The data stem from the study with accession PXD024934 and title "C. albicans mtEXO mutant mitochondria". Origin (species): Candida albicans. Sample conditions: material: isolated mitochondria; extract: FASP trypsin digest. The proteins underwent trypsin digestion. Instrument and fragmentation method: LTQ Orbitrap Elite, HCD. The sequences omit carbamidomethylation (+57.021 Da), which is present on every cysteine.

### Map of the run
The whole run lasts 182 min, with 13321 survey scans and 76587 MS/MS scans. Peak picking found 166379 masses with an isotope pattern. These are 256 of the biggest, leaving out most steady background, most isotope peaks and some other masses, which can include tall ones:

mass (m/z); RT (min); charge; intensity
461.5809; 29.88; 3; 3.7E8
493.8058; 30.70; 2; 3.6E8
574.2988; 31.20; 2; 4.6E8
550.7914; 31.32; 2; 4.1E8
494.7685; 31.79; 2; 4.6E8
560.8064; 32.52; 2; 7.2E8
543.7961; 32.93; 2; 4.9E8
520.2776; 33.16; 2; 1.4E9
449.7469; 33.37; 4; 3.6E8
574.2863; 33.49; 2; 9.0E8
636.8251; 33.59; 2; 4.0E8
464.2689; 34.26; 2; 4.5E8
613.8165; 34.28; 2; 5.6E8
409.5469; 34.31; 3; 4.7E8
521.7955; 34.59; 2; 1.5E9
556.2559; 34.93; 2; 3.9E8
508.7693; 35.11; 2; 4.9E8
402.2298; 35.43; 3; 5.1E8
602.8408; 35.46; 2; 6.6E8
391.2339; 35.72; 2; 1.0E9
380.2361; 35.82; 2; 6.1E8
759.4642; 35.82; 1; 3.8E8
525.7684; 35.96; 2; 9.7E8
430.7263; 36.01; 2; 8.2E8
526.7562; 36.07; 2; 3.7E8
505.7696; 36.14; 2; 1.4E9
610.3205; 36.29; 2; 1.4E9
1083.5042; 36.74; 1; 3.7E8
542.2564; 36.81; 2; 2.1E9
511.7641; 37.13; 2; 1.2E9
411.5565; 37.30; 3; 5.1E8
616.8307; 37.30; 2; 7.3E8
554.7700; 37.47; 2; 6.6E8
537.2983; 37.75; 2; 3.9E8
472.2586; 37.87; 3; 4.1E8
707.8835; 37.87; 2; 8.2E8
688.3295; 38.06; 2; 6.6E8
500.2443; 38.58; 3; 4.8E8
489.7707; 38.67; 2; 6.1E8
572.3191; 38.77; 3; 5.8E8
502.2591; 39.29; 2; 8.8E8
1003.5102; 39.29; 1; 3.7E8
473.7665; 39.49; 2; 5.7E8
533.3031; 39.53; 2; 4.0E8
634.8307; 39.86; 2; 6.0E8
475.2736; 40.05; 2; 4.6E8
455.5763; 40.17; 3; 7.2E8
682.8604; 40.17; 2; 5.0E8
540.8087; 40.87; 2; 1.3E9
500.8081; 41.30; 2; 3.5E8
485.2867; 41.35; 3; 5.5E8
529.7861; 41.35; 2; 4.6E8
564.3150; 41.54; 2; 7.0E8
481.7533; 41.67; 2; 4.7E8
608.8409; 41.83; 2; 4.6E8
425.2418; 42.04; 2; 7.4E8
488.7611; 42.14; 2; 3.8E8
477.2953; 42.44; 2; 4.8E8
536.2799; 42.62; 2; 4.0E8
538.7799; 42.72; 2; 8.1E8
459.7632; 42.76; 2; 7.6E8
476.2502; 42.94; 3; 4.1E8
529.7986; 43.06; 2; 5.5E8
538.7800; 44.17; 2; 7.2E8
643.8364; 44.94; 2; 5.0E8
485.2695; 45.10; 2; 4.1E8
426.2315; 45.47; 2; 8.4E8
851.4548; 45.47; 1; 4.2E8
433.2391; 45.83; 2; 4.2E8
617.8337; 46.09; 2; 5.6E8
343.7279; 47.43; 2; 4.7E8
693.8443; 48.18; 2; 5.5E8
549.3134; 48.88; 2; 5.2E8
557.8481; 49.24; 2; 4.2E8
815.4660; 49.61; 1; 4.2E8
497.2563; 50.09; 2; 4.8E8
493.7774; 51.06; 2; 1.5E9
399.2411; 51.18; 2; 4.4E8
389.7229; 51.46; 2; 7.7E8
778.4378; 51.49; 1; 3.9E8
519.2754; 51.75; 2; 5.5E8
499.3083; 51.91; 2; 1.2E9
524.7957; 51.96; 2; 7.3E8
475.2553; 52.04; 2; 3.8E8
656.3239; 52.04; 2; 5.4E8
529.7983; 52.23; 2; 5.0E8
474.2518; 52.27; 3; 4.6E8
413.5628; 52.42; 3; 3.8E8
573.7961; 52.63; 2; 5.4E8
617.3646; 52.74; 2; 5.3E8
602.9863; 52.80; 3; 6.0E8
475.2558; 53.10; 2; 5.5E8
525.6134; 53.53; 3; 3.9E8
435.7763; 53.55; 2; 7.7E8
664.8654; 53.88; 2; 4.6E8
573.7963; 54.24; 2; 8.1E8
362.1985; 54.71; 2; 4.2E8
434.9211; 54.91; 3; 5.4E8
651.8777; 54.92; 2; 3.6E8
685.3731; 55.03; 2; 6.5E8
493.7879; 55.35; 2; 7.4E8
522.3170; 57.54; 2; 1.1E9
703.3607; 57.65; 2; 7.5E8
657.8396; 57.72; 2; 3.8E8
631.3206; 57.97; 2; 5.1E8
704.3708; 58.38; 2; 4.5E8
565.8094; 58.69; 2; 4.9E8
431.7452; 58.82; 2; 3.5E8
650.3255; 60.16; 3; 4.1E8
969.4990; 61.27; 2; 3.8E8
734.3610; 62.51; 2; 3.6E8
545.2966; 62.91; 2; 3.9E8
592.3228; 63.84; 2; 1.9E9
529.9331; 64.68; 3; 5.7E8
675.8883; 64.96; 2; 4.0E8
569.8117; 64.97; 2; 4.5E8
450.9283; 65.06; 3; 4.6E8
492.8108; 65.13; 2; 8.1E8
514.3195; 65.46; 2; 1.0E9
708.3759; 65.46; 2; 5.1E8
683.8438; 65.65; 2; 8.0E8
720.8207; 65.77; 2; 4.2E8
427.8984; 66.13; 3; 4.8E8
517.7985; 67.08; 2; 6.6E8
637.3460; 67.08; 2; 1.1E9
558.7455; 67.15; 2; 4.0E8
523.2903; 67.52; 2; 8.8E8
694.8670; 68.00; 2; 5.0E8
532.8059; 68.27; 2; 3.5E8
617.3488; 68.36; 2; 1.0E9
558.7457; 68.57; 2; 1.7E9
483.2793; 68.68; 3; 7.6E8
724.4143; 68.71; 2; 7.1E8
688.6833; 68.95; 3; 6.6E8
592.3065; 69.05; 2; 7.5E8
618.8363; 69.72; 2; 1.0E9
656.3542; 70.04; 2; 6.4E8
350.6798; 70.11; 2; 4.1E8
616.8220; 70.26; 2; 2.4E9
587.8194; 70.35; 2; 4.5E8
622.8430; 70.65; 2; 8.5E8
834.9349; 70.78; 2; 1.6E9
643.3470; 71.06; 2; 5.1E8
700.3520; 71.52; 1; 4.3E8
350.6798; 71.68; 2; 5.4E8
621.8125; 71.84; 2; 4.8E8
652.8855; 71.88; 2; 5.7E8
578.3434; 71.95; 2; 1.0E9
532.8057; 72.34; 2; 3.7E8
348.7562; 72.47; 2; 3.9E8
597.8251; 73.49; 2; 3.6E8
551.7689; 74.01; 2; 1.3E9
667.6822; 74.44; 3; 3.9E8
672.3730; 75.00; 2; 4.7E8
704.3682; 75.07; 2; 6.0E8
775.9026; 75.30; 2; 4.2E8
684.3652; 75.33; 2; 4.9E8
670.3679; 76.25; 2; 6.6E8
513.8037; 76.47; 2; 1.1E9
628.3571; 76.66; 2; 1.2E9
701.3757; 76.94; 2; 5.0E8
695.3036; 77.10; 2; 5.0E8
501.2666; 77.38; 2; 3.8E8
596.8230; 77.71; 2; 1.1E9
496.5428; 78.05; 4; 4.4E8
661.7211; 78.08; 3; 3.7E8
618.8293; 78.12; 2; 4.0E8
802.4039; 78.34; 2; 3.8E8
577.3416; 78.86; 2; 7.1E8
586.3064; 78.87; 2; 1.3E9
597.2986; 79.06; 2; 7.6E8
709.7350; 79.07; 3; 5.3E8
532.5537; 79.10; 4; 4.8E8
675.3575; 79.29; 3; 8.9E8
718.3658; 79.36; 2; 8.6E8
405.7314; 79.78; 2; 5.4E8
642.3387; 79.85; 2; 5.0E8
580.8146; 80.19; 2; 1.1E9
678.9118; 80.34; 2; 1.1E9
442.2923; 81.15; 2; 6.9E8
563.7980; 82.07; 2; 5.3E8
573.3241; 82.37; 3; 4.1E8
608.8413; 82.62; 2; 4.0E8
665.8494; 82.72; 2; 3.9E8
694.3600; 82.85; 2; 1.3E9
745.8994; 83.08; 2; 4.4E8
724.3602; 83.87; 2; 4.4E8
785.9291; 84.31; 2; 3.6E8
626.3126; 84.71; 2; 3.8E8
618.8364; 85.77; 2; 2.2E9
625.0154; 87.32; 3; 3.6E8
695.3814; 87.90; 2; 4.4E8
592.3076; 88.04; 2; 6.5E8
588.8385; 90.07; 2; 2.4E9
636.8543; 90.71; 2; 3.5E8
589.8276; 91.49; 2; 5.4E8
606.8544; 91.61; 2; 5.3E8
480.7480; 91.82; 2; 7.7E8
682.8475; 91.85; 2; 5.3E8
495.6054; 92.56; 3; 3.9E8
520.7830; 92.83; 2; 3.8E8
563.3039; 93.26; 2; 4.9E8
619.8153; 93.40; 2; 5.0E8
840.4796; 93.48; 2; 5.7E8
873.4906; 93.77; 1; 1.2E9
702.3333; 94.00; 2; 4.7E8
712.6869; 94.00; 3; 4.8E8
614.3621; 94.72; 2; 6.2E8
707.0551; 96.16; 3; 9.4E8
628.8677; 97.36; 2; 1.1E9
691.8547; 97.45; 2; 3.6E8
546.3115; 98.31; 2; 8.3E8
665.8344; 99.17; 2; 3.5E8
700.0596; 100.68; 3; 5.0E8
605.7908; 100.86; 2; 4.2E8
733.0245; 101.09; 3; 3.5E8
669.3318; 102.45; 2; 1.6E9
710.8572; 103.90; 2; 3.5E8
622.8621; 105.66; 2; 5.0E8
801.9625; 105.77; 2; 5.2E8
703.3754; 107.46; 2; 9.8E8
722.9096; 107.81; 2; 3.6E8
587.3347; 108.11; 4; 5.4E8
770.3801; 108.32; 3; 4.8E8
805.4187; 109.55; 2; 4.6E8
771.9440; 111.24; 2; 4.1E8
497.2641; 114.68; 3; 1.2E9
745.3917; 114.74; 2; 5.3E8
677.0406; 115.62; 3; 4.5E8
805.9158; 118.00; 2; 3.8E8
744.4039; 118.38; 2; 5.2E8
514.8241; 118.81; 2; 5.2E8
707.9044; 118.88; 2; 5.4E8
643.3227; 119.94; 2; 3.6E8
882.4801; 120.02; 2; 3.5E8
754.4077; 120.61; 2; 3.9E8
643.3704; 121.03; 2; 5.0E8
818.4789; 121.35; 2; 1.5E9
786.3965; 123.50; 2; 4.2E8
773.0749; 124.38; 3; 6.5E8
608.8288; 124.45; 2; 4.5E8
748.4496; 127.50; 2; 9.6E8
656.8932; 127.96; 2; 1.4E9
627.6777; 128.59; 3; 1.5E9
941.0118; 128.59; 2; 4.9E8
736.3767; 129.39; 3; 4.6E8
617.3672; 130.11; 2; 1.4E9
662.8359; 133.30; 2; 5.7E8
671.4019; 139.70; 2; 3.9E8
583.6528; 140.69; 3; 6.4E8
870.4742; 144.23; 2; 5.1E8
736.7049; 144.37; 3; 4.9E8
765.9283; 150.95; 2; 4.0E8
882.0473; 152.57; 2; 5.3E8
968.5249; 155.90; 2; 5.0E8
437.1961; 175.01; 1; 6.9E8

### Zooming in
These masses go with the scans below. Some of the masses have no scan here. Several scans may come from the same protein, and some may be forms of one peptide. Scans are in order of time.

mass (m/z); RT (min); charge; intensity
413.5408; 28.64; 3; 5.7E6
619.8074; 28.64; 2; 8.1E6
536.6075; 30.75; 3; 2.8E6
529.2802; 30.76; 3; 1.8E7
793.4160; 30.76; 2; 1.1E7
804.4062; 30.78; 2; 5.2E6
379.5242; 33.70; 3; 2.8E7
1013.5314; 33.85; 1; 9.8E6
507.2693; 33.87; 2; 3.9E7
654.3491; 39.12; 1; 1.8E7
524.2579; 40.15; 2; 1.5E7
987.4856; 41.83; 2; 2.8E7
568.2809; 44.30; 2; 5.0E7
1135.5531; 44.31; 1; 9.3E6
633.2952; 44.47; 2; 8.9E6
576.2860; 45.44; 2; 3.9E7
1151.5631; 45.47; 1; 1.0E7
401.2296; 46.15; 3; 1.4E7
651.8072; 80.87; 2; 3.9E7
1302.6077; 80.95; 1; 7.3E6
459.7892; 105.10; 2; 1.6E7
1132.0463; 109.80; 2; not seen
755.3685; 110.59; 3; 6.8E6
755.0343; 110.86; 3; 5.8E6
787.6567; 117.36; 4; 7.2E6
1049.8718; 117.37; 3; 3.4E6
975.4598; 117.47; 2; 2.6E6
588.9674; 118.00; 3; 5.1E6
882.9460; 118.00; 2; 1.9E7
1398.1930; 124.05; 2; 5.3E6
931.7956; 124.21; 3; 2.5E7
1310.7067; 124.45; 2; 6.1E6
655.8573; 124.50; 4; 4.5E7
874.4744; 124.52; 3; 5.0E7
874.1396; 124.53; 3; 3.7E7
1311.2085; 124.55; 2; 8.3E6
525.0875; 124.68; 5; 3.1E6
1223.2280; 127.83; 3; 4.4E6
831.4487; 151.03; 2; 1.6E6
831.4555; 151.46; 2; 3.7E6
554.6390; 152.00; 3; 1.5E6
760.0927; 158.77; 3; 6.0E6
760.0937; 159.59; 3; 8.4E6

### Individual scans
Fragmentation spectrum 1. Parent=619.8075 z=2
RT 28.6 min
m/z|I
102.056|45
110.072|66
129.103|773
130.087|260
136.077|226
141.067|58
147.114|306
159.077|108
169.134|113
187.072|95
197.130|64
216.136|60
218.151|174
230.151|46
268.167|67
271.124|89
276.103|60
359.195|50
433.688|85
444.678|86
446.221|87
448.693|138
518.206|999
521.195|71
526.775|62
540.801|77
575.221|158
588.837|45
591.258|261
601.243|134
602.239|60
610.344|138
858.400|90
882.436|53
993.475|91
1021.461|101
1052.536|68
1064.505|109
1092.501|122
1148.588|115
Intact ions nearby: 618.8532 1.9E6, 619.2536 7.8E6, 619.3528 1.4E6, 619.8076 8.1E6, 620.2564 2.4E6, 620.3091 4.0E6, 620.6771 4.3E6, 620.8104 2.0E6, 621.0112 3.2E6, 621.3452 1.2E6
Assigned peaks: 102.056: immonium E, 129.103: y1-H2O, 130.087: y1-NH3, 136.077: immonium Y, 147.114: y1, 159.077: a2, 187.072: b2, 218.151: y2, 526.775: y9^2+, 858.400: b8, 882.436: y7, 993.475: a9, 1021.461: b9, 1052.536: y9, 1064.505: a10, 1092.501: b10
Proposed sequence: GEGIDRETYAK (confident)
Source protein: Pleiotropic ABC efflux transporter of multiple drugs CDR1 (CDR1, Q5ANA3) (or a close relative)

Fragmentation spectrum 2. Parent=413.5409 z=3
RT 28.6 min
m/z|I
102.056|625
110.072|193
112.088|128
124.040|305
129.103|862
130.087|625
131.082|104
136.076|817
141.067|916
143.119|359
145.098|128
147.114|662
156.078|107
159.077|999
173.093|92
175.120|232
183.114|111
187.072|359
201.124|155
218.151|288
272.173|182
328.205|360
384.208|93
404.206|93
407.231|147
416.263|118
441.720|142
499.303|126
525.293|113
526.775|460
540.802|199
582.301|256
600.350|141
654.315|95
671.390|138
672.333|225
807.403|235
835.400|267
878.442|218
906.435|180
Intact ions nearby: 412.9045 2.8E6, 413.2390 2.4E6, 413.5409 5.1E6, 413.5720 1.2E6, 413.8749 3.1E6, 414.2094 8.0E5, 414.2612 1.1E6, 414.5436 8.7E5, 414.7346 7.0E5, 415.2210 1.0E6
The same neutral mass as scan 1, in a different charge state and at about the same time. The peaks in common include scan 1's b2, y1, y2 and y9^2+.
Assigned peaks: 102.056: immonium E, 112.088: immonium R-NH3, 129.103: y1-H2O, 130.087: y1-NH3, 136.076: immonium Y, 147.114: y1, 159.077: a2, 187.072: b2, 201.124: y2-NH3, 218.151: y2, 384.208: y6^2+, 441.720: y7^2+, 526.775: y9^2+
Proposed sequence: GEGIDRETYAK (confident)
Source protein: Pleiotropic ABC efflux transporter of multiple drugs CDR1 (CDR1, Q5ANA3) (or a close relative)

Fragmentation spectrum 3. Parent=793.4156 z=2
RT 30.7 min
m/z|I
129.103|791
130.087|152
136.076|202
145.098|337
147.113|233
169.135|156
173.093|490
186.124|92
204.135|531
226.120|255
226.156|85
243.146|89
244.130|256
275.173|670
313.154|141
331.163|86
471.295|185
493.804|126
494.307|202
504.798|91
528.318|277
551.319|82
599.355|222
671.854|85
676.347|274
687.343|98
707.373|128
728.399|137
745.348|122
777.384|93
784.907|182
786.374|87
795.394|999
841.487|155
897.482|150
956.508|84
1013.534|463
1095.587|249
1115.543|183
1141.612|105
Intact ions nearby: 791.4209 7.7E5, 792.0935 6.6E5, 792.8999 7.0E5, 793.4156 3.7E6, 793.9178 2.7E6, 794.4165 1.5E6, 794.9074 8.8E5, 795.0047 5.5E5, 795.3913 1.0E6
Assigned peaks: 129.103: y1-H2O, 130.087: y1-NH3, 145.098: a2, 147.113: y1, 173.093: b2, 186.124: y2-H2O, 204.135: y2, 226.120: b3-H2O, 243.146: int. NK, 244.130: b3, 275.173: y3, 313.154: b4-H2O, 331.163: b4, 471.295: y5, 528.318: y6, 599.355: y7, 671.854: y14^2+, 707.373: y15^2+, 728.399: y8, 745.348: b8, 784.907: precursor-NH3^2+, 841.487: y9, 956.508: y10, 1013.534: y11, 1115.543: b12
Proposed sequence: TAASNKGDIEAGPVAGK (confident)
Source protein: Pleiotropic ABC efflux transporter of multiple drugs CDR1 (CDR1, Q5ANA3) (or a close relative)

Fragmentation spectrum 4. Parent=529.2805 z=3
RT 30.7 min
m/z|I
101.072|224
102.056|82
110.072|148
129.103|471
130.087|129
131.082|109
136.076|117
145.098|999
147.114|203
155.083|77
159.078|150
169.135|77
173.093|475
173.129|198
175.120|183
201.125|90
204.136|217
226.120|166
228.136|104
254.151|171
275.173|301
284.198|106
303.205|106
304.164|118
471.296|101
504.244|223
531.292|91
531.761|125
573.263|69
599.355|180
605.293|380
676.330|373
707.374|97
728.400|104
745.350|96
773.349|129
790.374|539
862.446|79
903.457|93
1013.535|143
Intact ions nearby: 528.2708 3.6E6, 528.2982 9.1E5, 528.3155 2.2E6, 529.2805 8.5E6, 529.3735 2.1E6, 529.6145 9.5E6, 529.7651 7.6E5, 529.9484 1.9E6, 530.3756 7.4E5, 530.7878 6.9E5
The same neutral mass as scan 3, in a different charge state and at about the same time. Recurring here: scan 3's y1, y2, y3, y5, y7, y8, y11 and y15^2+.
Assigned peaks: 102.056: immonium E, 129.103: y1-H2O, 130.087: y1-NH3, 131.082: int. AS-CO, 145.098: a2, 147.114: y1, 155.083: b2-H2O, 159.078: int. AS, 173.093: b2, 204.136: y2, 226.120: b3-H2O, 228.136: int. VAG, 254.151: int. GPV, 275.173: y3, 471.296: y5, 599.355: y7, 707.374: y15^2+, 728.400: y8, 745.350: b8, 1013.535: y11
Proposed sequence: TAASNKGDIEAGPVAGK (confident)
Source protein: Pleiotropic ABC efflux transporter of multiple drugs CDR1 (CDR1, Q5ANA3) (or a close relative)

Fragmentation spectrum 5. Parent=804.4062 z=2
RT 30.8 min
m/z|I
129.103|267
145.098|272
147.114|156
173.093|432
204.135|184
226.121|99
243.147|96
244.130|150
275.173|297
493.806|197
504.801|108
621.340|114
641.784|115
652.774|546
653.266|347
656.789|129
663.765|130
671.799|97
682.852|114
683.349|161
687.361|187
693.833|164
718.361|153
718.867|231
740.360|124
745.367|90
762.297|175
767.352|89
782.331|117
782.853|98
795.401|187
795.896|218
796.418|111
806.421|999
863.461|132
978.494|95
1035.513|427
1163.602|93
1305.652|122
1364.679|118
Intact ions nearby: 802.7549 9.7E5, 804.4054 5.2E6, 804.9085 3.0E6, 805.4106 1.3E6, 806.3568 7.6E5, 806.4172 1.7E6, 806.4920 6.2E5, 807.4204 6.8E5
Against scan 4, the neutral mass is about 21.98 Da heavier. Shared peaks include that scan's b2, y1, y2 and y3. Shifted by that mass, divided by the ion's charge: that scan's y11 to 1035.513, y15^2+ to 718.361.
Assigned peaks: 129.103: y1-H2O, 145.098: a2, 147.114: y1, 173.093: b2, 204.135: y2, 226.121: b3-H2O, 243.147: int. NK, 244.130: b3, 275.173: y3, 682.852: y14^2+, 683.349: y14^2+ 13C, 693.833: b15-H2O^2+, 718.361: y15^2+, 718.867: y15^2+ 13C, 745.367: y16-NH3^2+, 795.401: precursor-H2O^2+, 795.896: precursor-NH3^2+, 863.461: y9, 978.494: y10, 1035.513: y11, 1163.602: y12, 1364.679: y14
Proposed sequence: TAASNKGDIEAGPVAGK and a sodium ion in place of a proton (+21.982 Da), position not fixed by the fragments (fairly confident)
Source protein: Pleiotropic ABC efflux transporter of multiple drugs CDR1 (CDR1, Q5ANA3) (or a close relative)

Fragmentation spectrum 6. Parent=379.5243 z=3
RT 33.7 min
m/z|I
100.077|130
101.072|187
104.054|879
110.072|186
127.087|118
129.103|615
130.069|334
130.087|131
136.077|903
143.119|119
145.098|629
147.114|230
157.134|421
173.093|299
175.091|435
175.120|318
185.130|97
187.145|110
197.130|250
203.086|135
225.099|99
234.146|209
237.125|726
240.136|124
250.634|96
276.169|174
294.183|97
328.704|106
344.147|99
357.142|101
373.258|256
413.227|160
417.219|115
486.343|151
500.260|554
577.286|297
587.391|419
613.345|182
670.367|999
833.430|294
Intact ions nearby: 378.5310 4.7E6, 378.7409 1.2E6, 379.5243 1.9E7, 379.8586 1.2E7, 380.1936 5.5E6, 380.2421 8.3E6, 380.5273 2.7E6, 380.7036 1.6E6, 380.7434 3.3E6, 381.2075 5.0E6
Assigned peaks: 104.054: immonium M, 110.072: immonium H, 136.077: immonium Y, 145.098: int. AT-CO, 173.093: int. AT, 175.091: a2, 175.120: y1, 203.086: b2, 225.099: int. SH, 250.634: y4^2+, 276.169: y2, 413.227: y3, 417.219: y7^2+, 500.260: y4, 613.345: y5, 670.367: y6, 833.430: y7
Proposed sequence: MATYGLSHTR (leaning); MATYGISHTR (doubtful)
Source protein: Pleiotropic ABC efflux transporter of multiple drugs CDR1 (CDR1, Q5ANA3) (or a close relative)

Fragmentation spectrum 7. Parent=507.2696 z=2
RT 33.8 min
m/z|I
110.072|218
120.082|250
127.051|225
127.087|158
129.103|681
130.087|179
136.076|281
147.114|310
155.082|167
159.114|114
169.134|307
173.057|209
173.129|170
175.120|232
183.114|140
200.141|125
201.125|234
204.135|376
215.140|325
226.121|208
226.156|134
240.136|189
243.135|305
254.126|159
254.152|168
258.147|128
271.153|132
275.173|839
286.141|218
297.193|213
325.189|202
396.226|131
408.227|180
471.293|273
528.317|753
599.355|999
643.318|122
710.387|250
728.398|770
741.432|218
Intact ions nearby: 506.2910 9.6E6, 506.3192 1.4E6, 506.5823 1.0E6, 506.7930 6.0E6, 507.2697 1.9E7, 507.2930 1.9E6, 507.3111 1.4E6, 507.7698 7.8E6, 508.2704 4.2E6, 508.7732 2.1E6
Compared with scan 3, this peptide measures about 572.29 Da lighter. Shared peaks include scan 3's y1, y2, y3, y5, y6, y7 and y8. Moved by the same mass: scan 3's b8 to 173.057 (b2 here).
Assigned peaks: 127.087: int. GP-CO, 129.103: y1-H2O, 130.087: y1-NH3, 147.114: y1, 155.082: int. GP, 173.057: b2, 204.135: y2, 215.140: int. IE-CO, 226.121: int. AGP, 243.135: int. IE, 254.152: int. GPV, 258.147: a3, 275.173: y3, 286.141: b3, 325.189: int. AGPV, 471.293: y5, 528.317: y6, 599.355: y7, 710.387: y8-H2O, 728.398: y8
Proposed sequence: GDIEAGPVAGK (confident)
Source protein: Pleiotropic ABC efflux transporter of multiple drugs CDR1 (CDR1, Q5ANA3) (or a close relative)

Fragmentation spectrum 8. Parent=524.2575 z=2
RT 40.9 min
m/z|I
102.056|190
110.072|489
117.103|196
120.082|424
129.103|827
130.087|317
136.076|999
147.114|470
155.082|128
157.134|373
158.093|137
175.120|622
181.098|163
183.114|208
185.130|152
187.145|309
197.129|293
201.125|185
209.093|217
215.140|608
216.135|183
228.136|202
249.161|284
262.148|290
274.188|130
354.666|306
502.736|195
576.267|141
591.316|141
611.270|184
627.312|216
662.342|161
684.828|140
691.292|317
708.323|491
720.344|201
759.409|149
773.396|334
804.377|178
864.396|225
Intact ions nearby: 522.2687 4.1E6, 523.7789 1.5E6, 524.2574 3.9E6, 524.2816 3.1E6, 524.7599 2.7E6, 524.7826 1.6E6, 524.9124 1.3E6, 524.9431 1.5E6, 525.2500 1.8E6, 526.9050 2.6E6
Assigned peaks: 102.056: a1, 129.103: y1-H2O, 130.087: y1-NH3, 136.076: immonium Y, 147.114: y1, 209.093: b2-H2O, 354.666: y6^2+, 611.270: y5, 691.292: y6-NH3, 708.323: y6, 804.377: y7-NH3
Proposed sequence: EPLPGYEDK (leaning)
Source protein: Pleiotropic ABC efflux transporter of multiple drugs CDR1 (CDR1, Q5ANA3) (or a close relative), if the peptide is right

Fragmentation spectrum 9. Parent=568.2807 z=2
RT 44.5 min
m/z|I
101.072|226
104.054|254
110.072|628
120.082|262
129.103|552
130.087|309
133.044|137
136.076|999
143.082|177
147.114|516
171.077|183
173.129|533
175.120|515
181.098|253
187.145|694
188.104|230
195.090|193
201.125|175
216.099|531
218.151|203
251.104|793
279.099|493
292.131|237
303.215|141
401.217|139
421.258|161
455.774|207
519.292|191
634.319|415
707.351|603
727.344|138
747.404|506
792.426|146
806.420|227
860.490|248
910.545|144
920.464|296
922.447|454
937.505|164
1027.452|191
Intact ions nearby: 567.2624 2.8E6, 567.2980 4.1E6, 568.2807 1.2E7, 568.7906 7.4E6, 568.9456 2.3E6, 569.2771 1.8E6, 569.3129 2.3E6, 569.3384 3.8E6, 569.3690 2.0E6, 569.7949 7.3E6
Assigned peaks: 120.082: immonium F, 175.120: y1, 188.104: a2, 216.099: b2, 421.258: y3, 707.351: y6, 806.420: y7, 920.464: y8
Proposed sequence: NTNVGNDFVR (confident)
Source protein: Pleiotropic ABC efflux transporter of multiple drugs CDR1 (CDR1, Q5ANA3) (or a close relative)

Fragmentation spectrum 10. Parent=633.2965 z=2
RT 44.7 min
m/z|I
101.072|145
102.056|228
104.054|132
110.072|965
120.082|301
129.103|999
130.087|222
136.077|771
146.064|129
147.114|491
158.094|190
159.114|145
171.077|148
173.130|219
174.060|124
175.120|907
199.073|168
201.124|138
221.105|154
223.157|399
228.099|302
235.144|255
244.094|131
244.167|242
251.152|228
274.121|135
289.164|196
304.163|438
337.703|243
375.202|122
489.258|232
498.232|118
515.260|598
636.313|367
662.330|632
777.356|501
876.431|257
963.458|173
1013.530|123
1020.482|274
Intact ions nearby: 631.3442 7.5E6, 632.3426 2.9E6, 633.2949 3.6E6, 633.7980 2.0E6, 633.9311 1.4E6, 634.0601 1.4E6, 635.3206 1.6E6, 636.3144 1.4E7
Assigned peaks: 102.056: immonium E, 120.082: immonium F, 158.094: y1-NH3, 175.120: y1, 228.099: b3-H2O, 289.164: y2, 498.232: y4-NH3, 515.260: y4, 662.330: y5, 777.356: y6, 876.431: y7, 963.458: y8, 1020.482: y9
Proposed sequence: GSTGSVDFPENR (confident)
Source protein: Pleiotropic ABC efflux transporter of multiple drugs CDR1 (CDR1, Q5ANA3) (or a close relative)

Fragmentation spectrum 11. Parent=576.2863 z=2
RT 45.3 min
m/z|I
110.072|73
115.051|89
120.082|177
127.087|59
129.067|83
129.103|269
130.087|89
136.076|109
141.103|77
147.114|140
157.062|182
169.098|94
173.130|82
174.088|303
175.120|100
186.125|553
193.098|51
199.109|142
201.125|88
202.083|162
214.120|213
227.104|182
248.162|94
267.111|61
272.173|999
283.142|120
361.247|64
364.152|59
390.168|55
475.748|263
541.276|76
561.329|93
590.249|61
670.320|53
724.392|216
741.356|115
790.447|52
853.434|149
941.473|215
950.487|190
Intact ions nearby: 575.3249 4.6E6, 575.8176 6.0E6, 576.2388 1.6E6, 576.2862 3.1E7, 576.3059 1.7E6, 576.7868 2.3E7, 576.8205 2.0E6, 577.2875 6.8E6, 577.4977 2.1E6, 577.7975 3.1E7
Assigned peaks: 129.103: y1-H2O, 130.087: y1-NH3, 136.076: immonium Y, 147.114: y1, 174.088: a2, 202.083: b2, 248.162: y2, 361.247: y3, 364.152: int. EYA, 390.168: int. PEY, 475.748: y8^2+, 561.329: y5, 590.249: int. PEYAE, 724.392: y6, 853.434: y7, 950.487: y8
Proposed sequence: NSPEYAELTK (confident)
Source protein: Pleiotropic ABC efflux transporter of multiple drugs CDR1 (CDR1, Q5ANA3) (or a close relative)

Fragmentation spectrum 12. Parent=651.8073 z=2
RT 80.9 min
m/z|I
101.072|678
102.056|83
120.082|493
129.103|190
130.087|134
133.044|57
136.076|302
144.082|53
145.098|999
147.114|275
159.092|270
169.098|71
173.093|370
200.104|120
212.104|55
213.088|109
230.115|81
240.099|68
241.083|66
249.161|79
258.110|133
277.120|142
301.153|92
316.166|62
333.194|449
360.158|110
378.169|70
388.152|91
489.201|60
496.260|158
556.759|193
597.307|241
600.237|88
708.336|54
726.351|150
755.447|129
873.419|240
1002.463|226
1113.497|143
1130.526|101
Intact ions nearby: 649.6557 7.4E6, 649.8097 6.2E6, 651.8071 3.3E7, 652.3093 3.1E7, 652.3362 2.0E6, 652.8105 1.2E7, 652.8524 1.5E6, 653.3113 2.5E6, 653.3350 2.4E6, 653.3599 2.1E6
Assigned peaks: 101.072: immonium Q, 102.056: immonium E, 120.082: immonium F, 129.103: y1-H2O, 130.087: y1-NH3, 136.076: immonium Y, 145.098: a2, 147.114: y1, 159.092: immonium W, 173.093: b2, 200.104: int. AQ, 230.115: int. QE-CO, 240.099: int. QE-H2O, 258.110: int. QE, 277.120: int. EF, 301.153: b3, 316.166: y2-NH3, 333.194: y2, 360.158: int. FET-H2O, 378.169: int. FET, 496.260: y3, 556.759: y8-H2O^2+, 597.307: y4, 708.336: y5-H2O, 726.351: y5, 873.419: y6, 1002.463: y7, 1113.497: y8-NH3, 1130.526: y8
Proposed sequence: TAQEFETYWK (confident)
Source protein: Pleiotropic ABC efflux transporter of multiple drugs CDR1 (CDR1, Q5ANA3)

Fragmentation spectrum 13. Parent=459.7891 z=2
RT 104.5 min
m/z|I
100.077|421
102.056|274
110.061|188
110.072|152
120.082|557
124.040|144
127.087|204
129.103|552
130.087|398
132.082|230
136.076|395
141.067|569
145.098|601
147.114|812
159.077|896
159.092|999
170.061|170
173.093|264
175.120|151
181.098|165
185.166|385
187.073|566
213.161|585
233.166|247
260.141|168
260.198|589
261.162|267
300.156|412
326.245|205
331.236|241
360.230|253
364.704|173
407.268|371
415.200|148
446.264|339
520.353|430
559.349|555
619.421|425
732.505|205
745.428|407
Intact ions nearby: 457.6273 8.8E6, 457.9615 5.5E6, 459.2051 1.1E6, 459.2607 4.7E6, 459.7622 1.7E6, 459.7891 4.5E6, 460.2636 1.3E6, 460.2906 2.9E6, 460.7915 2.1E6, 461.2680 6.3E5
Assigned peaks: 102.056: immonium E, 120.082: immonium F, 129.103: y1-H2O, 130.087: y1-NH3, 147.114: y1, 159.077: a2, 187.073: b2, 260.198: y2, 300.156: b3, 326.245: int. IVL, 360.230: int. VLF, 407.268: y3, 520.353: y4, 619.421: y5, 732.505: y6
Proposed sequence: GEIVLFLK (confident)
Source protein: Pleiotropic ABC efflux transporter of multiple drugs CDR1 (CDR1, Q5ANA3) (or a close relative)
Further peaks fit a co-eluting peptide: ATWLDALK (2+, m/z 459.26): 173.093: b2, 331.236: y3, 446.264: y4, 559.349: y5, 745.428: y6

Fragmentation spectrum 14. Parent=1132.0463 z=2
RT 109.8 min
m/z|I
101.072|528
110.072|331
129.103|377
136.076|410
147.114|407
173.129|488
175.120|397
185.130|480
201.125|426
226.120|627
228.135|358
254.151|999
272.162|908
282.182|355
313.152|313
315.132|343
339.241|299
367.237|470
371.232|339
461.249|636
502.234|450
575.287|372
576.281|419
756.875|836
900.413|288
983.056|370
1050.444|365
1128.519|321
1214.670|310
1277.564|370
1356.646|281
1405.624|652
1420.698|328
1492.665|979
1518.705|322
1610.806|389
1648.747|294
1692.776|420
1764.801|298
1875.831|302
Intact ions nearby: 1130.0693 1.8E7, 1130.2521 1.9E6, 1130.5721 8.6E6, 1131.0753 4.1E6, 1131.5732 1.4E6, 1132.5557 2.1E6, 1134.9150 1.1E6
Assigned peaks: 101.072: immonium Q, 175.120: y1, 254.151: int. SIA-H2O, 272.162: int. SIA, 282.182: b3-H2O, 371.232: b4, 461.249: y4, 576.281: y5, 1050.444: y8, 1277.564: y10, 1405.624: y12, 1492.665: y13, 1692.776: y15, 1875.831: y17-NH3
Proposed sequence: VSIAEASLSGANIQCWDNATR (fairly confident)
Source protein: Pleiotropic ABC efflux transporter of multiple drugs CDR1 (CDR1, Q5ANA3) (or a close relative)

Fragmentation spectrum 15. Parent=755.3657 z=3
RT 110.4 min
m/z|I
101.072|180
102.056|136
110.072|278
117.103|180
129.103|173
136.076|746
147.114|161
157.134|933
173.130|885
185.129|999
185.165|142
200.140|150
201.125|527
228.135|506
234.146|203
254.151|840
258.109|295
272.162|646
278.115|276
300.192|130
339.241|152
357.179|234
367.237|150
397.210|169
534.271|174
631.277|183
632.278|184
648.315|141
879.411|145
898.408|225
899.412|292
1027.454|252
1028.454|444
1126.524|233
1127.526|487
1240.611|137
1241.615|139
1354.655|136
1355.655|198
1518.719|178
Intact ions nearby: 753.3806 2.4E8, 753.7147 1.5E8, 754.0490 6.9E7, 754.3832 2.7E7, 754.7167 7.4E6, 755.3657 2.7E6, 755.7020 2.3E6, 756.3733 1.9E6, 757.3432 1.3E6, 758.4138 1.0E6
Assigned peaks: no ion series assigned
Proposed sequence: none found

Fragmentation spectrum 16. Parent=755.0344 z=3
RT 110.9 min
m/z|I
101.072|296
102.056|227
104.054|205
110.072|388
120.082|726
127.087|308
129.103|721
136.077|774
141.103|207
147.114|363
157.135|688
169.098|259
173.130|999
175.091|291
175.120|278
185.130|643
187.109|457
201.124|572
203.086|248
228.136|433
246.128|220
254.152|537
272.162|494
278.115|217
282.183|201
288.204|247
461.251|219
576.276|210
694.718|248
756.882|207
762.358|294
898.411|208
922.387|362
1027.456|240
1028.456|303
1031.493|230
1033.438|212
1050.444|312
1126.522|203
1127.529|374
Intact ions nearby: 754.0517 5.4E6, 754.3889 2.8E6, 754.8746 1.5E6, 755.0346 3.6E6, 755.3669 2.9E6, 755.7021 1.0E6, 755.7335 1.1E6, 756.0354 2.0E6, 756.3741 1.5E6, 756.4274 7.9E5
The same neutral mass as scan 14, at another charge. Shared peaks include that scan's y1, y4, y5 and y8.
Assigned peaks: 101.072: immonium Q, 102.056: immonium E, 169.098: b2-H2O, 175.120: y1, 187.109: b2, 282.183: b3-H2O, 461.251: y4, 576.276: y5, 762.358: y6, 922.387: y7, 1050.444: y8
Proposed sequence: VSIAEASLSGANIQCWDNATR (fairly confident)
Source protein: Pleiotropic ABC efflux transporter of multiple drugs CDR1 (CDR1, Q5ANA3) (or a close relative)

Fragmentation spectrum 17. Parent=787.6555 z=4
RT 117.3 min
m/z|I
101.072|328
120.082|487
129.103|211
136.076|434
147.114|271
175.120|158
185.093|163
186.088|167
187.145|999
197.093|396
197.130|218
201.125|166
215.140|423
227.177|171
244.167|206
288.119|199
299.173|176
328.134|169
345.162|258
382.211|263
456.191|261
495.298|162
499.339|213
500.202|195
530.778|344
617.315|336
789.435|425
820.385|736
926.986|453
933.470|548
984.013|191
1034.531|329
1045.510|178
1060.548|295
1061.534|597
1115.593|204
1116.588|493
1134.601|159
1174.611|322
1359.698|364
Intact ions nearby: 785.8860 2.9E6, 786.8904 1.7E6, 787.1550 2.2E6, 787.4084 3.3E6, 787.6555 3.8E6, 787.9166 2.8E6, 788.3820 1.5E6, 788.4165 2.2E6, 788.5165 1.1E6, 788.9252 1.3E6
Assigned peaks: 101.072: a1, 120.082: immonium F, 136.076: immonium Y, 175.120: y1, 288.119: int. TAD, 299.173: y5-NH3^2+, 499.339: y4, 500.202: b5-NH3, 530.778: y9^2+, 926.986: y16^2+, 984.013: y17^2+, 1034.531: y18^2+, 1060.548: y9, 1134.601: y20^2+
Proposed sequence: QTTADFLTSLTNPAEREPLPGYEDKVPR selected as M+2 (fairly confident)
Source protein: Pleiotropic ABC efflux transporter of multiple drugs CDR1 (CDR1, Q5ANA3) (or a close relative)

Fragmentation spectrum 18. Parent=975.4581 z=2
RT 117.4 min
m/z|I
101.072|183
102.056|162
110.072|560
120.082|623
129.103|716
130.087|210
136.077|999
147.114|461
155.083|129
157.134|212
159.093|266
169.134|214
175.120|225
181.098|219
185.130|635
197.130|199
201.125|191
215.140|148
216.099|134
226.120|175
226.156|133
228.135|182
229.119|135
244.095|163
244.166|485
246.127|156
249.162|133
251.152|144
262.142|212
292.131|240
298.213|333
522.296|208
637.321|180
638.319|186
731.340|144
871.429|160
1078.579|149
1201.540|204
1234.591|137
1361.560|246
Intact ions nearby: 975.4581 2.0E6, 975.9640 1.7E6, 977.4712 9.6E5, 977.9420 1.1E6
Assigned peaks: 101.072: immonium Q, 120.082: immonium F, 129.103: y1-H2O, 130.087: y1-NH3, 136.077: immonium Y, 147.114: y1, 157.134: a2, 185.130: b2, 201.125: int. DL-CO, 216.099: int. SQ, 229.119: int. DL, 244.095: int. QD, 262.142: y2, 292.131: int. YQ, 298.213: b3, 522.296: y4, 637.321: y5, 871.429: y7, 1201.540: y10, 1361.560: y11
Proposed sequence: IAIYQCSQDAYDLFDK (confident)
Source protein: Pleiotropic ABC efflux transporter of multiple drugs CDR1 (CDR1, Q5ANA3)

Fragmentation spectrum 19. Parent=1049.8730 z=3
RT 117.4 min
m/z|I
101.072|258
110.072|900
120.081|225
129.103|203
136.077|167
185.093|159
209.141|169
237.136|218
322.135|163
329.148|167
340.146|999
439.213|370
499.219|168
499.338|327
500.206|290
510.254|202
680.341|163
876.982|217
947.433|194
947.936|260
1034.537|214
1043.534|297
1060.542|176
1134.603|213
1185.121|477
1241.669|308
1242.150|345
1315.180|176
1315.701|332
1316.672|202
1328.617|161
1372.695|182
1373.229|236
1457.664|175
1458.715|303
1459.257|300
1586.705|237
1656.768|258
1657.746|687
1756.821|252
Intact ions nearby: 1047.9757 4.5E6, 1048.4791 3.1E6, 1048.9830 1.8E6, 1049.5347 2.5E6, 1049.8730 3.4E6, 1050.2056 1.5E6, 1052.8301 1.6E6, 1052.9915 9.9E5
Assigned peaks: 101.072: a1, 120.081: immonium F, 136.077: immonium Y, 499.219: b5-H2O, 499.338: y4, 500.206: b5-NH3, 680.341: int. PAEREP, 947.433: b9-H2O, 1034.537: y18^2+, 1043.534: b19^2+, 1060.542: y9, 1134.603: y20^2+, 1185.121: y21^2+, 1241.669: y22^2+, 1315.180: y23^2+, 1372.695: y24^2+, 1458.715: y26^2+
Proposed sequence: QTTADFLTSLTNPAEREPLPGYEDKVPR selected as M+2 (fairly confident)
Source protein: Pleiotropic ABC efflux transporter of multiple drugs CDR1 (CDR1, Q5ANA3) (or a close relative)

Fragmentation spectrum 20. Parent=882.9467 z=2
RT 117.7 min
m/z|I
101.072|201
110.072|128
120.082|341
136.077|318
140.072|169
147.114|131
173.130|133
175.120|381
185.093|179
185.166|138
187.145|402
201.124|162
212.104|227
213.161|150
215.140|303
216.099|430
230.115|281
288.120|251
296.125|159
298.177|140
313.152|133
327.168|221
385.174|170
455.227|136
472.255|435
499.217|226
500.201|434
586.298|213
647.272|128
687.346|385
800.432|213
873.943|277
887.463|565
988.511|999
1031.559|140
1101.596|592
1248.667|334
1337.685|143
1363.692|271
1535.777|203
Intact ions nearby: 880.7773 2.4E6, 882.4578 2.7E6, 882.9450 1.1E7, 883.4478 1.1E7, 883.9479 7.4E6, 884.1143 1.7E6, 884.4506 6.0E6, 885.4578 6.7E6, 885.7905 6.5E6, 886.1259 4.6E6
Assigned peaks: 101.072: a1, 120.082: immonium F, 173.130: int. SL-CO, 175.120: y1, 187.145: int. LT-CO, 201.124: int. SL, 212.104: b2-H2O, 215.140: int. LT, 216.099: int. TN, 230.115: b2, 288.120: int. TAD, 313.152: b3-H2O, 385.174: b4-NH3, 455.227: y4-NH3, 472.255: y4, 499.217: b5-H2O, 500.201: b5-NH3, 586.298: y5, 647.272: b6-NH3, 687.346: y6, 800.432: y7, 873.943: precursor-H2O^2+, 887.463: y8, 988.511: y9, 1101.596: y10, 1248.667: y11, 1363.692: y12, 1535.777: y14
Proposed sequence: QTTADFLTSLTNPAER (confident)
Source protein: Pleiotropic ABC efflux transporter of multiple drugs CDR1 (CDR1, Q5ANA3) (or a close relative)

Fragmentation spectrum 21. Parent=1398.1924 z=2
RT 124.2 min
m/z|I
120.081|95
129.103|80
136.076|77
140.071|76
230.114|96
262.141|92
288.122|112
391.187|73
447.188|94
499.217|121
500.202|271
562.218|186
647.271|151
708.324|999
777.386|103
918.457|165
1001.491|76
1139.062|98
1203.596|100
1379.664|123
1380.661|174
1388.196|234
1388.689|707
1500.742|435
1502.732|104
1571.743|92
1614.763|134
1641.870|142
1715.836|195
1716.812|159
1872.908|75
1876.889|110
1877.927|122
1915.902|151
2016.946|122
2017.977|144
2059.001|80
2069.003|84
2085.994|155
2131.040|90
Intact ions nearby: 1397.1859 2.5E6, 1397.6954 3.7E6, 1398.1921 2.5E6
Assigned peaks: 120.081: immonium F, 129.103: y1-H2O, 136.076: immonium Y, 230.114: b2, 262.141: y2, 288.122: int. TAD, 391.187: y3, 447.188: int. PGYE, 499.217: b5-H2O, 500.202: b5-NH3, 562.218: int. PGYED, 647.271: b6-NH3, 708.324: y6, 777.386: b7, 918.457: y8, 1139.062: y20^2+, 1203.596: y10, 1388.196: precursor-H2O^2+, 1388.689: precursor-NH3^2+, 1500.742: y13, 1614.763: y14, 1715.836: y15, 1915.902: y17, 2069.003: b19-NH3
Proposed sequence: QTTADFLTSLTNPAEREPLPGYEDK selected as M+2 (fairly confident); QTTADFLTSLTN(+0.98)PAEREPLPGYEDK selected as M+1 (doubtful)
Source protein: Pleiotropic ABC efflux transporter of multiple drugs CDR1 (CDR1, Q5ANA3) (or a close relative)

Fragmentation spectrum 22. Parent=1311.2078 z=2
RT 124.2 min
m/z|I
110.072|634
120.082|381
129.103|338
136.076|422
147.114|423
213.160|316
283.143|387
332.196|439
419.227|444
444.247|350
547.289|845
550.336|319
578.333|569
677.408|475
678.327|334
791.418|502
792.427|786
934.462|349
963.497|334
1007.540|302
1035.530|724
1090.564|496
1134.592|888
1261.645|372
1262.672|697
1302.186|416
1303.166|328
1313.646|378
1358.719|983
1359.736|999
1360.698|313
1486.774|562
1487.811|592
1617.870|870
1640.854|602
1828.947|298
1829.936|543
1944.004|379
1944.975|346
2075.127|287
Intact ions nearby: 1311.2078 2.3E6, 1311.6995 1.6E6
Assigned peaks: 110.072: immonium H, 129.103: y1-H2O, 147.114: y1, 213.160: b2, 283.143: int. PGQ, 332.196: y4, 419.227: y5, 547.289: y7, 550.336: a5, 578.333: b5, 677.408: b6, 678.327: y8, 791.418: y9, 792.427: b7, 963.497: y11, 1007.540: a9, 1035.530: b9, 1090.564: y22^2+, 1134.592: b10, 1261.645: y14, 1262.672: b11, 1302.186: precursor-NH3^2+, 1358.719: y15, 1359.736: b12, 1640.854: b15-NH3, 1828.947: y19, 1829.936: y19 13C, 1944.004: y20
Proposed sequence: VILDHVDGWVKPGQITALMGASGAGK selected as M+1 (confident)
Source protein: Pleiotropic ABC efflux transporter of multiple drugs CDR1 (CDR1, Q5ANA3) (or a close relative)

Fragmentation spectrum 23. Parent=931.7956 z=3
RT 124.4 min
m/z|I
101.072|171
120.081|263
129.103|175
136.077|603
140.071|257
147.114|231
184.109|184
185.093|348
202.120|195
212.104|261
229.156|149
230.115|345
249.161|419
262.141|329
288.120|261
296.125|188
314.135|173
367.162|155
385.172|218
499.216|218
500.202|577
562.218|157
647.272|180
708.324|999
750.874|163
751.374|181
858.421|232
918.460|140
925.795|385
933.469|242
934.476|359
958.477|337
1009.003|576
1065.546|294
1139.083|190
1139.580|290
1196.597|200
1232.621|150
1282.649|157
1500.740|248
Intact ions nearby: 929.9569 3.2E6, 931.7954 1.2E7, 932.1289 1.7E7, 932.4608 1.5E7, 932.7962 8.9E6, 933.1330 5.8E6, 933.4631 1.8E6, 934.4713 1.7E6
Assigned peaks: 101.072: a1, 120.081: immonium F, 129.103: y1-H2O, 136.077: immonium Y, 147.114: y1, 202.120: a2, 212.104: b2-H2O, 230.115: b2, 262.141: y2, 288.120: int. TAD, 314.135: b3-NH3, 385.172: b4-NH3, 499.216: b5-H2O, 500.202: b5-NH3, 562.218: int. PGYED, 647.272: b6-NH3, 708.324: y6, 750.874: y13^2+, 751.374: y13^2+ 13C, 858.421: y15^2+, 918.460: y8, 925.795: precursor-H2O^3+, 958.477: y17^2+, 1009.003: y18^2+, 1065.546: y19^2+, 1139.083: y20^2+, 1139.580: y20^2+ 13C, 1196.597: y21^2+, 1500.740: y13
Proposed sequence: QTTADFLTSLTNPAEREPLPGYEDK (confident)
Source protein: Pleiotropic ABC efflux transporter of multiple drugs CDR1 (CDR1, Q5ANA3) (or a close relative)

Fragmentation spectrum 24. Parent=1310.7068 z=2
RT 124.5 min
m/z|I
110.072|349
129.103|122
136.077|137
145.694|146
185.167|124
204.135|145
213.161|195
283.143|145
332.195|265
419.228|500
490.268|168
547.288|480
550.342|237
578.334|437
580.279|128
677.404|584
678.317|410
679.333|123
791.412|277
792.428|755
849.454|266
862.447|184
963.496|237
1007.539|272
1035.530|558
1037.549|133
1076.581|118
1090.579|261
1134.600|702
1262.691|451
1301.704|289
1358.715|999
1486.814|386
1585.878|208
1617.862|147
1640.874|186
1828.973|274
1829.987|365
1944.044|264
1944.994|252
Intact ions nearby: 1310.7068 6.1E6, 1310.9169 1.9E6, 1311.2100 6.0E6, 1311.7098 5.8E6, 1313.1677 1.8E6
Assigned peaks: 110.072: immonium H, 129.103: y1-H2O, 185.167: a2, 204.135: y2, 213.161: b2, 283.143: int. PGQ, 332.195: y4, 419.228: y5, 490.268: y6, 547.288: y7, 578.334: b5, 677.404: b6, 678.317: y8, 791.412: y9, 792.428: b7, 849.454: b8, 862.447: y10, 963.496: y11, 1007.539: a9, 1035.530: b9, 1076.581: y12, 1090.579: y22^2+, 1134.600: b10, 1262.691: b11, 1301.704: precursor-H2O^2+, 1358.715: y15, 1486.814: y16, 1585.878: y17, 1640.874: b15-NH3, 1828.973: y19, 1829.987: b17
Proposed sequence: VILDHVDGWVKPGQITALMGASGAGK (confident)
Source protein: Pleiotropic ABC efflux transporter of multiple drugs CDR1 (CDR1, Q5ANA3) (or a close relative)

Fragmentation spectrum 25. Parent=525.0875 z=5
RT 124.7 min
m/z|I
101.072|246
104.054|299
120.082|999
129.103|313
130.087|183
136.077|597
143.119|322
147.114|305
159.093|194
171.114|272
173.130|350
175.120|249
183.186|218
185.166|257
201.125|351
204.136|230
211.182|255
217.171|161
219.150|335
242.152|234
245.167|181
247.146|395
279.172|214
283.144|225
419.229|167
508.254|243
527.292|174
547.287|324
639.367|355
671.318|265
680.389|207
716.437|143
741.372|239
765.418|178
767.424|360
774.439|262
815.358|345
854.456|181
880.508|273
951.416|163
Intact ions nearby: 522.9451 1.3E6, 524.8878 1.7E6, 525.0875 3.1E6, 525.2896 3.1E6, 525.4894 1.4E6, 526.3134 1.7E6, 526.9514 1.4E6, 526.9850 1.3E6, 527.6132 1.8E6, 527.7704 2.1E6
Assigned peaks: 101.072: immonium Q, 104.054: immonium M, 129.103: y1-H2O, 130.087: y1-NH3, 147.114: y1, 159.093: immonium W, 185.166: a2, 204.136: y2, 419.229: y5, 547.287: y7
Proposed sequence: VILDHVDGWVKPGQITALMGASGAGK selected as M+1 (tentative)
Source protein: Pleiotropic ABC efflux transporter of multiple drugs CDR1 (CDR1, Q5ANA3) (or a close relative), if the peptide is right

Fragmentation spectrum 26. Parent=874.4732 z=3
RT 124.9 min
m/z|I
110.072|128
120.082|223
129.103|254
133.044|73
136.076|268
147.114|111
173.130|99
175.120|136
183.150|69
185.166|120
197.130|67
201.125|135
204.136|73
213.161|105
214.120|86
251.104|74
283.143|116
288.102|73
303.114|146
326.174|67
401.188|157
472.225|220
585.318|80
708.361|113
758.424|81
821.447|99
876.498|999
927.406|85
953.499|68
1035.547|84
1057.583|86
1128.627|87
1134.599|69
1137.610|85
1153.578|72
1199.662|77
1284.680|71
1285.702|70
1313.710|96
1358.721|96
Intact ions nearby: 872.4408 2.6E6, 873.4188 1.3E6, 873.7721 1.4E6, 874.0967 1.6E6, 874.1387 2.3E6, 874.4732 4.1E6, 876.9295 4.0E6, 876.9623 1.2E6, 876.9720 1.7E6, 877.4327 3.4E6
Assigned peaks: 110.072: immonium H, 129.103: y1-H2O, 147.114: y1, 185.166: a2, 204.136: y2, 213.161: b2, 1134.599: b10, 1358.721: y15
Proposed sequence: VILDHVDGWVKPGQITALMGASGAGK selected as M+1 (tentative)
Source protein: Pleiotropic ABC efflux transporter of multiple drugs CDR1 (CDR1, Q5ANA3) (or a close relative), if the peptide is right

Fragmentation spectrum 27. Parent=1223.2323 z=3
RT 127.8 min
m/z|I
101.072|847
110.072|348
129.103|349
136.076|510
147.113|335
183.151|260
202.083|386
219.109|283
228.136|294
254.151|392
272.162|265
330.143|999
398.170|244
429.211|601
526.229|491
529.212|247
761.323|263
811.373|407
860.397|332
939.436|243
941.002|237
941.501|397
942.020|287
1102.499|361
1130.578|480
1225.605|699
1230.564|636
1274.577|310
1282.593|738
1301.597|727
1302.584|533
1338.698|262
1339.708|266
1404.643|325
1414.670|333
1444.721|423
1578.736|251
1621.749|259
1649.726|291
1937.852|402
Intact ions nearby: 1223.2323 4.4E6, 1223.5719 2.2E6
Assigned peaks: 101.072: immonium Q, 110.072: immonium H, 129.103: y1-H2O, 136.076: immonium Y, 147.113: y1, 202.083: b2, 228.136: int. QV, 254.151: int. VPG, 272.162: int. TAV, 330.143: b3, 398.170: int. PGNE, 429.211: b4, 526.229: int. AYQY, 529.212: int. PGNEM, 761.323: b7, 811.373: y6, 860.397: b8, 939.436: y7, 1102.499: y8, 1230.564: y10, 1282.593: y23^2+, 1301.597: y11, 1414.670: y12
Proposed sequence: SNQVCTAVGSVPGNEMVSGTNYLAGAYQYYNSHK selected as M+1 (fairly confident); SNQVCTAVGSVPGNEMVSGTN(+0.98)YLAGAYQYYNSHK (doubtful)
Source protein: Pleiotropic ABC efflux transporter of multiple drugs CDR1 (CDR1, Q5ANA3)

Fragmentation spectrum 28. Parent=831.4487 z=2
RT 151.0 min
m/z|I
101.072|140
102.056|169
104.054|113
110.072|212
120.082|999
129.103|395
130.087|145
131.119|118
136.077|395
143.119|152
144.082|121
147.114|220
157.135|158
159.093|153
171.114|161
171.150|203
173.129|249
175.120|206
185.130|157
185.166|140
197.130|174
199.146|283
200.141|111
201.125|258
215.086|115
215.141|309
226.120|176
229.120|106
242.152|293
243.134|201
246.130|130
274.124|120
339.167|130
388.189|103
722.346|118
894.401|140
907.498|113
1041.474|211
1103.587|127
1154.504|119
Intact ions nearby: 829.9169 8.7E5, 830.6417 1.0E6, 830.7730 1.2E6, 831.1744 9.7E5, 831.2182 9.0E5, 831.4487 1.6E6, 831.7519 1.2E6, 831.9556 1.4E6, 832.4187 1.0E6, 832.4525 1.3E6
Assigned peaks: 101.072: immonium Q, 102.056: immonium E, 120.082: immonium F, 129.103: y1-H2O, 130.087: y1-NH3, 136.077: immonium Y, 147.114: y1, 171.150: a2, 199.146: b2
Proposed sequence: VVVLYEGYQIFFGK (tentative); FGQGVKQNYRHSIK (doubtful)
Source protein: Pleiotropic ABC efflux transporter of multiple drugs CDR1 (CDR1, Q5ANA3) (or a close relative), if the peptide is right

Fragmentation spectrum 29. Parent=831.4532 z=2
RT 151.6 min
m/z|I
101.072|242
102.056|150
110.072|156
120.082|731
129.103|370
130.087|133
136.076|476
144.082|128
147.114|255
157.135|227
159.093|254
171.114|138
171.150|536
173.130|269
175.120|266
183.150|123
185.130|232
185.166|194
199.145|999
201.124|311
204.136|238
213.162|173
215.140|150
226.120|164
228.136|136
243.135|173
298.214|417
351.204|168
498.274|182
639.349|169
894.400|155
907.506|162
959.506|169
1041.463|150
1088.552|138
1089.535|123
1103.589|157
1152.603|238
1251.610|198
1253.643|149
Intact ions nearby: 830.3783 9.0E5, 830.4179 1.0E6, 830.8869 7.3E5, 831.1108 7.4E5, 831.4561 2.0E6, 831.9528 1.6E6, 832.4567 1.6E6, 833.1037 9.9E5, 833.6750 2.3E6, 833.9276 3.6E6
Assigned peaks: 101.072: immonium Q, 102.056: immonium E, 120.082: immonium F, 129.103: y1-H2O, 130.087: y1-NH3, 136.076: immonium Y, 147.114: y1, 171.150: a2, 185.166: int. VL-CO, 199.145: b2, 204.136: y2, 213.162: int. VL, 298.214: b3, 351.204: y3, 498.274: y4, 959.506: y8, 1088.552: y9, 1251.610: y10
Proposed sequence: VVVLYEGYQIFFGK (confident)
Source protein: Pleiotropic ABC efflux transporter of multiple drugs CDR1 (CDR1, Q5ANA3) (or a close relative)

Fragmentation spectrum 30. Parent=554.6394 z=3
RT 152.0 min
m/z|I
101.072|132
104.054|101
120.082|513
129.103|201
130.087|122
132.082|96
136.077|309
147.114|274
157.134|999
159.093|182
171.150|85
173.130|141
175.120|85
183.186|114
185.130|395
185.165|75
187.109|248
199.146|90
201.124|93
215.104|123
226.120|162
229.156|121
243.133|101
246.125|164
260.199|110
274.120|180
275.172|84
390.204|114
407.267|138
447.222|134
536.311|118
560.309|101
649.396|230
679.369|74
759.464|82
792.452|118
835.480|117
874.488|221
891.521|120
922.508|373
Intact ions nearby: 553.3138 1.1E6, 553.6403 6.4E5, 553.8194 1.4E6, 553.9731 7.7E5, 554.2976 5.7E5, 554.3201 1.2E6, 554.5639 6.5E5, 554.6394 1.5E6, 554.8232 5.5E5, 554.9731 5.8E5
Assigned peaks: 101.072: immonium Q, 120.082: immonium F, 129.103: y1-H2O, 130.087: y1-NH3, 136.077: immonium Y, 147.114: y1, 171.150: a2, 187.109: y2-NH3, 199.146: b2
Proposed sequence: VVVLYEGYQIFFGK (tentative)
Source protein: Pleiotropic ABC efflux transporter of multiple drugs CDR1 (CDR1, Q5ANA3) (or a close relative), if the peptide is right

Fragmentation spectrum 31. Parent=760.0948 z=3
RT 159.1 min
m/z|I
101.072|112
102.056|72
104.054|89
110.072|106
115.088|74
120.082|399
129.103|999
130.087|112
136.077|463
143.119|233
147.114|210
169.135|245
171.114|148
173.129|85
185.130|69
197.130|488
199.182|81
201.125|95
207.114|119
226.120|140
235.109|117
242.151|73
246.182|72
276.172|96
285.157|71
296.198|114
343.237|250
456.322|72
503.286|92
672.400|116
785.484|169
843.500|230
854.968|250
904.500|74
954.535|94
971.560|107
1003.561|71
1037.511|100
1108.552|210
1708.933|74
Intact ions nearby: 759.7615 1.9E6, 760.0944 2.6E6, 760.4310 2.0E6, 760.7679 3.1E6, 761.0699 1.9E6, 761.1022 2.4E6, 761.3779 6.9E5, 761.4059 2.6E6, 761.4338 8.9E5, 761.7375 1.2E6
Assigned peaks: 102.056: immonium E, 129.103: y1-H2O, 130.087: y1-NH3, 136.077: immonium Y, 147.114: y1, 207.114: a2, 235.109: b2, 246.182: y2, 343.237: y3, 456.322: y4, 672.400: y6, 785.484: y7, 1037.511: b9, 1108.552: b10
Proposed sequence: YALYRPSADALASIISELPVK selected as M+1 (fairly confident)
Source protein: Pleiotropic ABC efflux transporter of multiple drugs CDR1 (CDR1, Q5ANA3) (or a close relative)

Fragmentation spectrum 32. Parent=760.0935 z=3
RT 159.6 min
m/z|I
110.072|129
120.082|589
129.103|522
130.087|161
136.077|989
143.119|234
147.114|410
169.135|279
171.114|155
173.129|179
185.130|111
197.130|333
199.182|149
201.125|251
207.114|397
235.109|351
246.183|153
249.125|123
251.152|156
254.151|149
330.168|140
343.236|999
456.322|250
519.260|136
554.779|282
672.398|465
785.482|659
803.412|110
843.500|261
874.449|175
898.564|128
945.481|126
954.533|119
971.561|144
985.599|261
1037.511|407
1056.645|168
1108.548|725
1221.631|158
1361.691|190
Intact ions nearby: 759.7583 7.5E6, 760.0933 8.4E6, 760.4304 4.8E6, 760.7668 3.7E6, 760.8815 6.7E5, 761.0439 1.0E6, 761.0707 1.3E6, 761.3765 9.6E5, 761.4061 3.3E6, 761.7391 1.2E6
Assigned peaks: 129.103: y1-H2O, 130.087: y1-NH3, 136.077: immonium Y, 147.114: y1, 169.135: int. PV-CO, 173.129: int. SI-CO, 185.130: int. AL, 197.130: int. PV, 201.125: int. SI, 207.114: a2, 235.109: b2, 246.183: y2, 330.168: int. ISE, 343.236: y3, 456.322: y4, 519.260: b9^2+, 554.779: b10^2+, 672.398: y6, 785.482: y7, 898.564: y8, 985.599: y9, 1037.511: b9, 1056.645: y10, 1108.548: b10, 1221.631: b11, 1361.691: b13-H2O
Proposed sequence: YALYRPSADALASIISELPVK selected as M+1 (confident)
Source protein: Pleiotropic ABC efflux transporter of multiple drugs CDR1 (CDR1, Q5ANA3) (or a close relative)

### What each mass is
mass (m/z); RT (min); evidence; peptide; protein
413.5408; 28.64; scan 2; GEGIDRETYAK; CDR1 (or a close relative)
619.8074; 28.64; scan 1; GEGIDRETYAK; CDR1 (or a close relative)
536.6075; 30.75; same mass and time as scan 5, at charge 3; TAASNKGDIEAGPVAGK + a sodium ion in place of a proton (+21.982 Da) (site open); CDR1 (or a close relative)
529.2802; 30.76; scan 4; TAASNKGDIEAGPVAGK; CDR1 (or a close relative)
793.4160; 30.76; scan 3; TAASNKGDIEAGPVAGK; CDR1 (or a close relative)
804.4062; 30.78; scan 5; TAASNKGDIEAGPVAGK and a sodium ion in place of a proton (+21.982 Da), position not fixed by the fragments; CDR1 (or a close relative)
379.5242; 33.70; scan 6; MATYGLSHTR (I or L uncertain); CDR1 (or a close relative)
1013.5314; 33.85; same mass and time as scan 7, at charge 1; GDIEAGPVAGK; CDR1 (or a close relative)
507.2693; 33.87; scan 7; GDIEAGPVAGK; CDR1 (or a close relative)
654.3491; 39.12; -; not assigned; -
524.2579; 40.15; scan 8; EPLPGYEDK (uncertain); CDR1 (or a close relative), if the peptide is right
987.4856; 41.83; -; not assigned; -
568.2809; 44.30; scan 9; NTNVGNDFVR; CDR1 (or a close relative)
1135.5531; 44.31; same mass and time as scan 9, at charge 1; NTNVGNDFVR; CDR1 (or a close relative)
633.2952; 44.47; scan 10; GSTGSVDFPENR; CDR1 (or a close relative)
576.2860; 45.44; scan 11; NSPEYAELTK; CDR1 (or a close relative)
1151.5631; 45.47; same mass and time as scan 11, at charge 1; NSPEYAELTK; CDR1 (or a close relative)
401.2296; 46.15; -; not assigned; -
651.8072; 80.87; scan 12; TAQEFETYWK; CDR1
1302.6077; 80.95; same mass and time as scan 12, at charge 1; TAQEFETYWK; CDR1
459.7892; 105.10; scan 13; GEIVLFLK; CDR1 (or a close relative)
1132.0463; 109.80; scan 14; VSIAEASLSGANIQCWDNATR; CDR1 (or a close relative)
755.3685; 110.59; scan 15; not assigned; -
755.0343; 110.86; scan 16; VSIAEASLSGANIQCWDNATR; CDR1 (or a close relative)
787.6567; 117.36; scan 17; QTTADFLTSLTNPAEREPLPGYEDKVPR selected as M+2; CDR1 (or a close relative)
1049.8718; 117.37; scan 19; QTTADFLTSLTNPAEREPLPGYEDKVPR selected as M+2; CDR1 (or a close relative)
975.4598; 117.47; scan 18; IAIYQCSQDAYDLFDK; CDR1
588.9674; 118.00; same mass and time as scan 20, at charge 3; QTTADFLTSLTNPAER; CDR1 (or a close relative)
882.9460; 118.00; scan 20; QTTADFLTSLTNPAER; CDR1 (or a close relative)
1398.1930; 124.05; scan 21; QTTADFLTSLTNPAEREPLPGYEDK selected as M+2; CDR1 (or a close relative)
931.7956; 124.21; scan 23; QTTADFLTSLTNPAEREPLPGYEDK; CDR1 (or a close relative)
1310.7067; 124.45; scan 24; VILDHVDGWVKPGQITALMGASGAGK; CDR1 (or a close relative)
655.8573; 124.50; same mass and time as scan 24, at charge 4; VILDHVDGWVKPGQITALMGASGAGK; CDR1 (or a close relative)
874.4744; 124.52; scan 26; VILDHVDGWVKPGQITALMGASGAGK selected as M+1 (uncertain); CDR1 (or a close relative), if the peptide is right
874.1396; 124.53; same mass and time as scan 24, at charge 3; VILDHVDGWVKPGQITALMGASGAGK; CDR1 (or a close relative)
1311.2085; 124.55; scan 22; VILDHVDGWVKPGQITALMGASGAGK selected as M+1; CDR1 (or a close relative)
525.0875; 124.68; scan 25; VILDHVDGWVKPGQITALMGASGAGK selected as M+1 (only a guess); CDR1 (or a close relative), if the peptide is right
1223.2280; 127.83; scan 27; SNQVCTAVGSVPGNEMVSGTNYLAGAYQYYNSHK selected as M+1; CDR1
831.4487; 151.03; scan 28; VVVLYEGYQIFFGK (only a guess); CDR1 (or a close relative), if the peptide is right
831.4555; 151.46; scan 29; VVVLYEGYQIFFGK; CDR1 (or a close relative)
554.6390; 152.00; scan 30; VVVLYEGYQIFFGK (uncertain); CDR1 (or a close relative), if the peptide is right
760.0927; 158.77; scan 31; YALYRPSADALASIISELPVK selected as M+1; CDR1 (or a close relative)
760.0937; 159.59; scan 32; YALYRPSADALASIISELPVK selected as M+1; CDR1 (or a close relative)

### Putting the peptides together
- Scans 1, 2, 3, 4, 5, 6, 7, 9, 10, 11, 12, 13, 14, 16, 17, 18, 19, 20, 21, 22, 23, 24, 27, 29, 31 and 32: 18 peptides of Pleiotropic ABC efflux transporter of multiple drugs CDR1 (CDR1, Q5ANA3). These scans cover residues 265-275, 282-301, 311-331, 358-387, 406-453, 581-601, 728-761, 793-800, 810-826, 845-856 and 876-901 of its 1501 residues. 15 of the peptides could also come from a close relative. Scans 8, 25, 26, 28 and 30 may belong here too.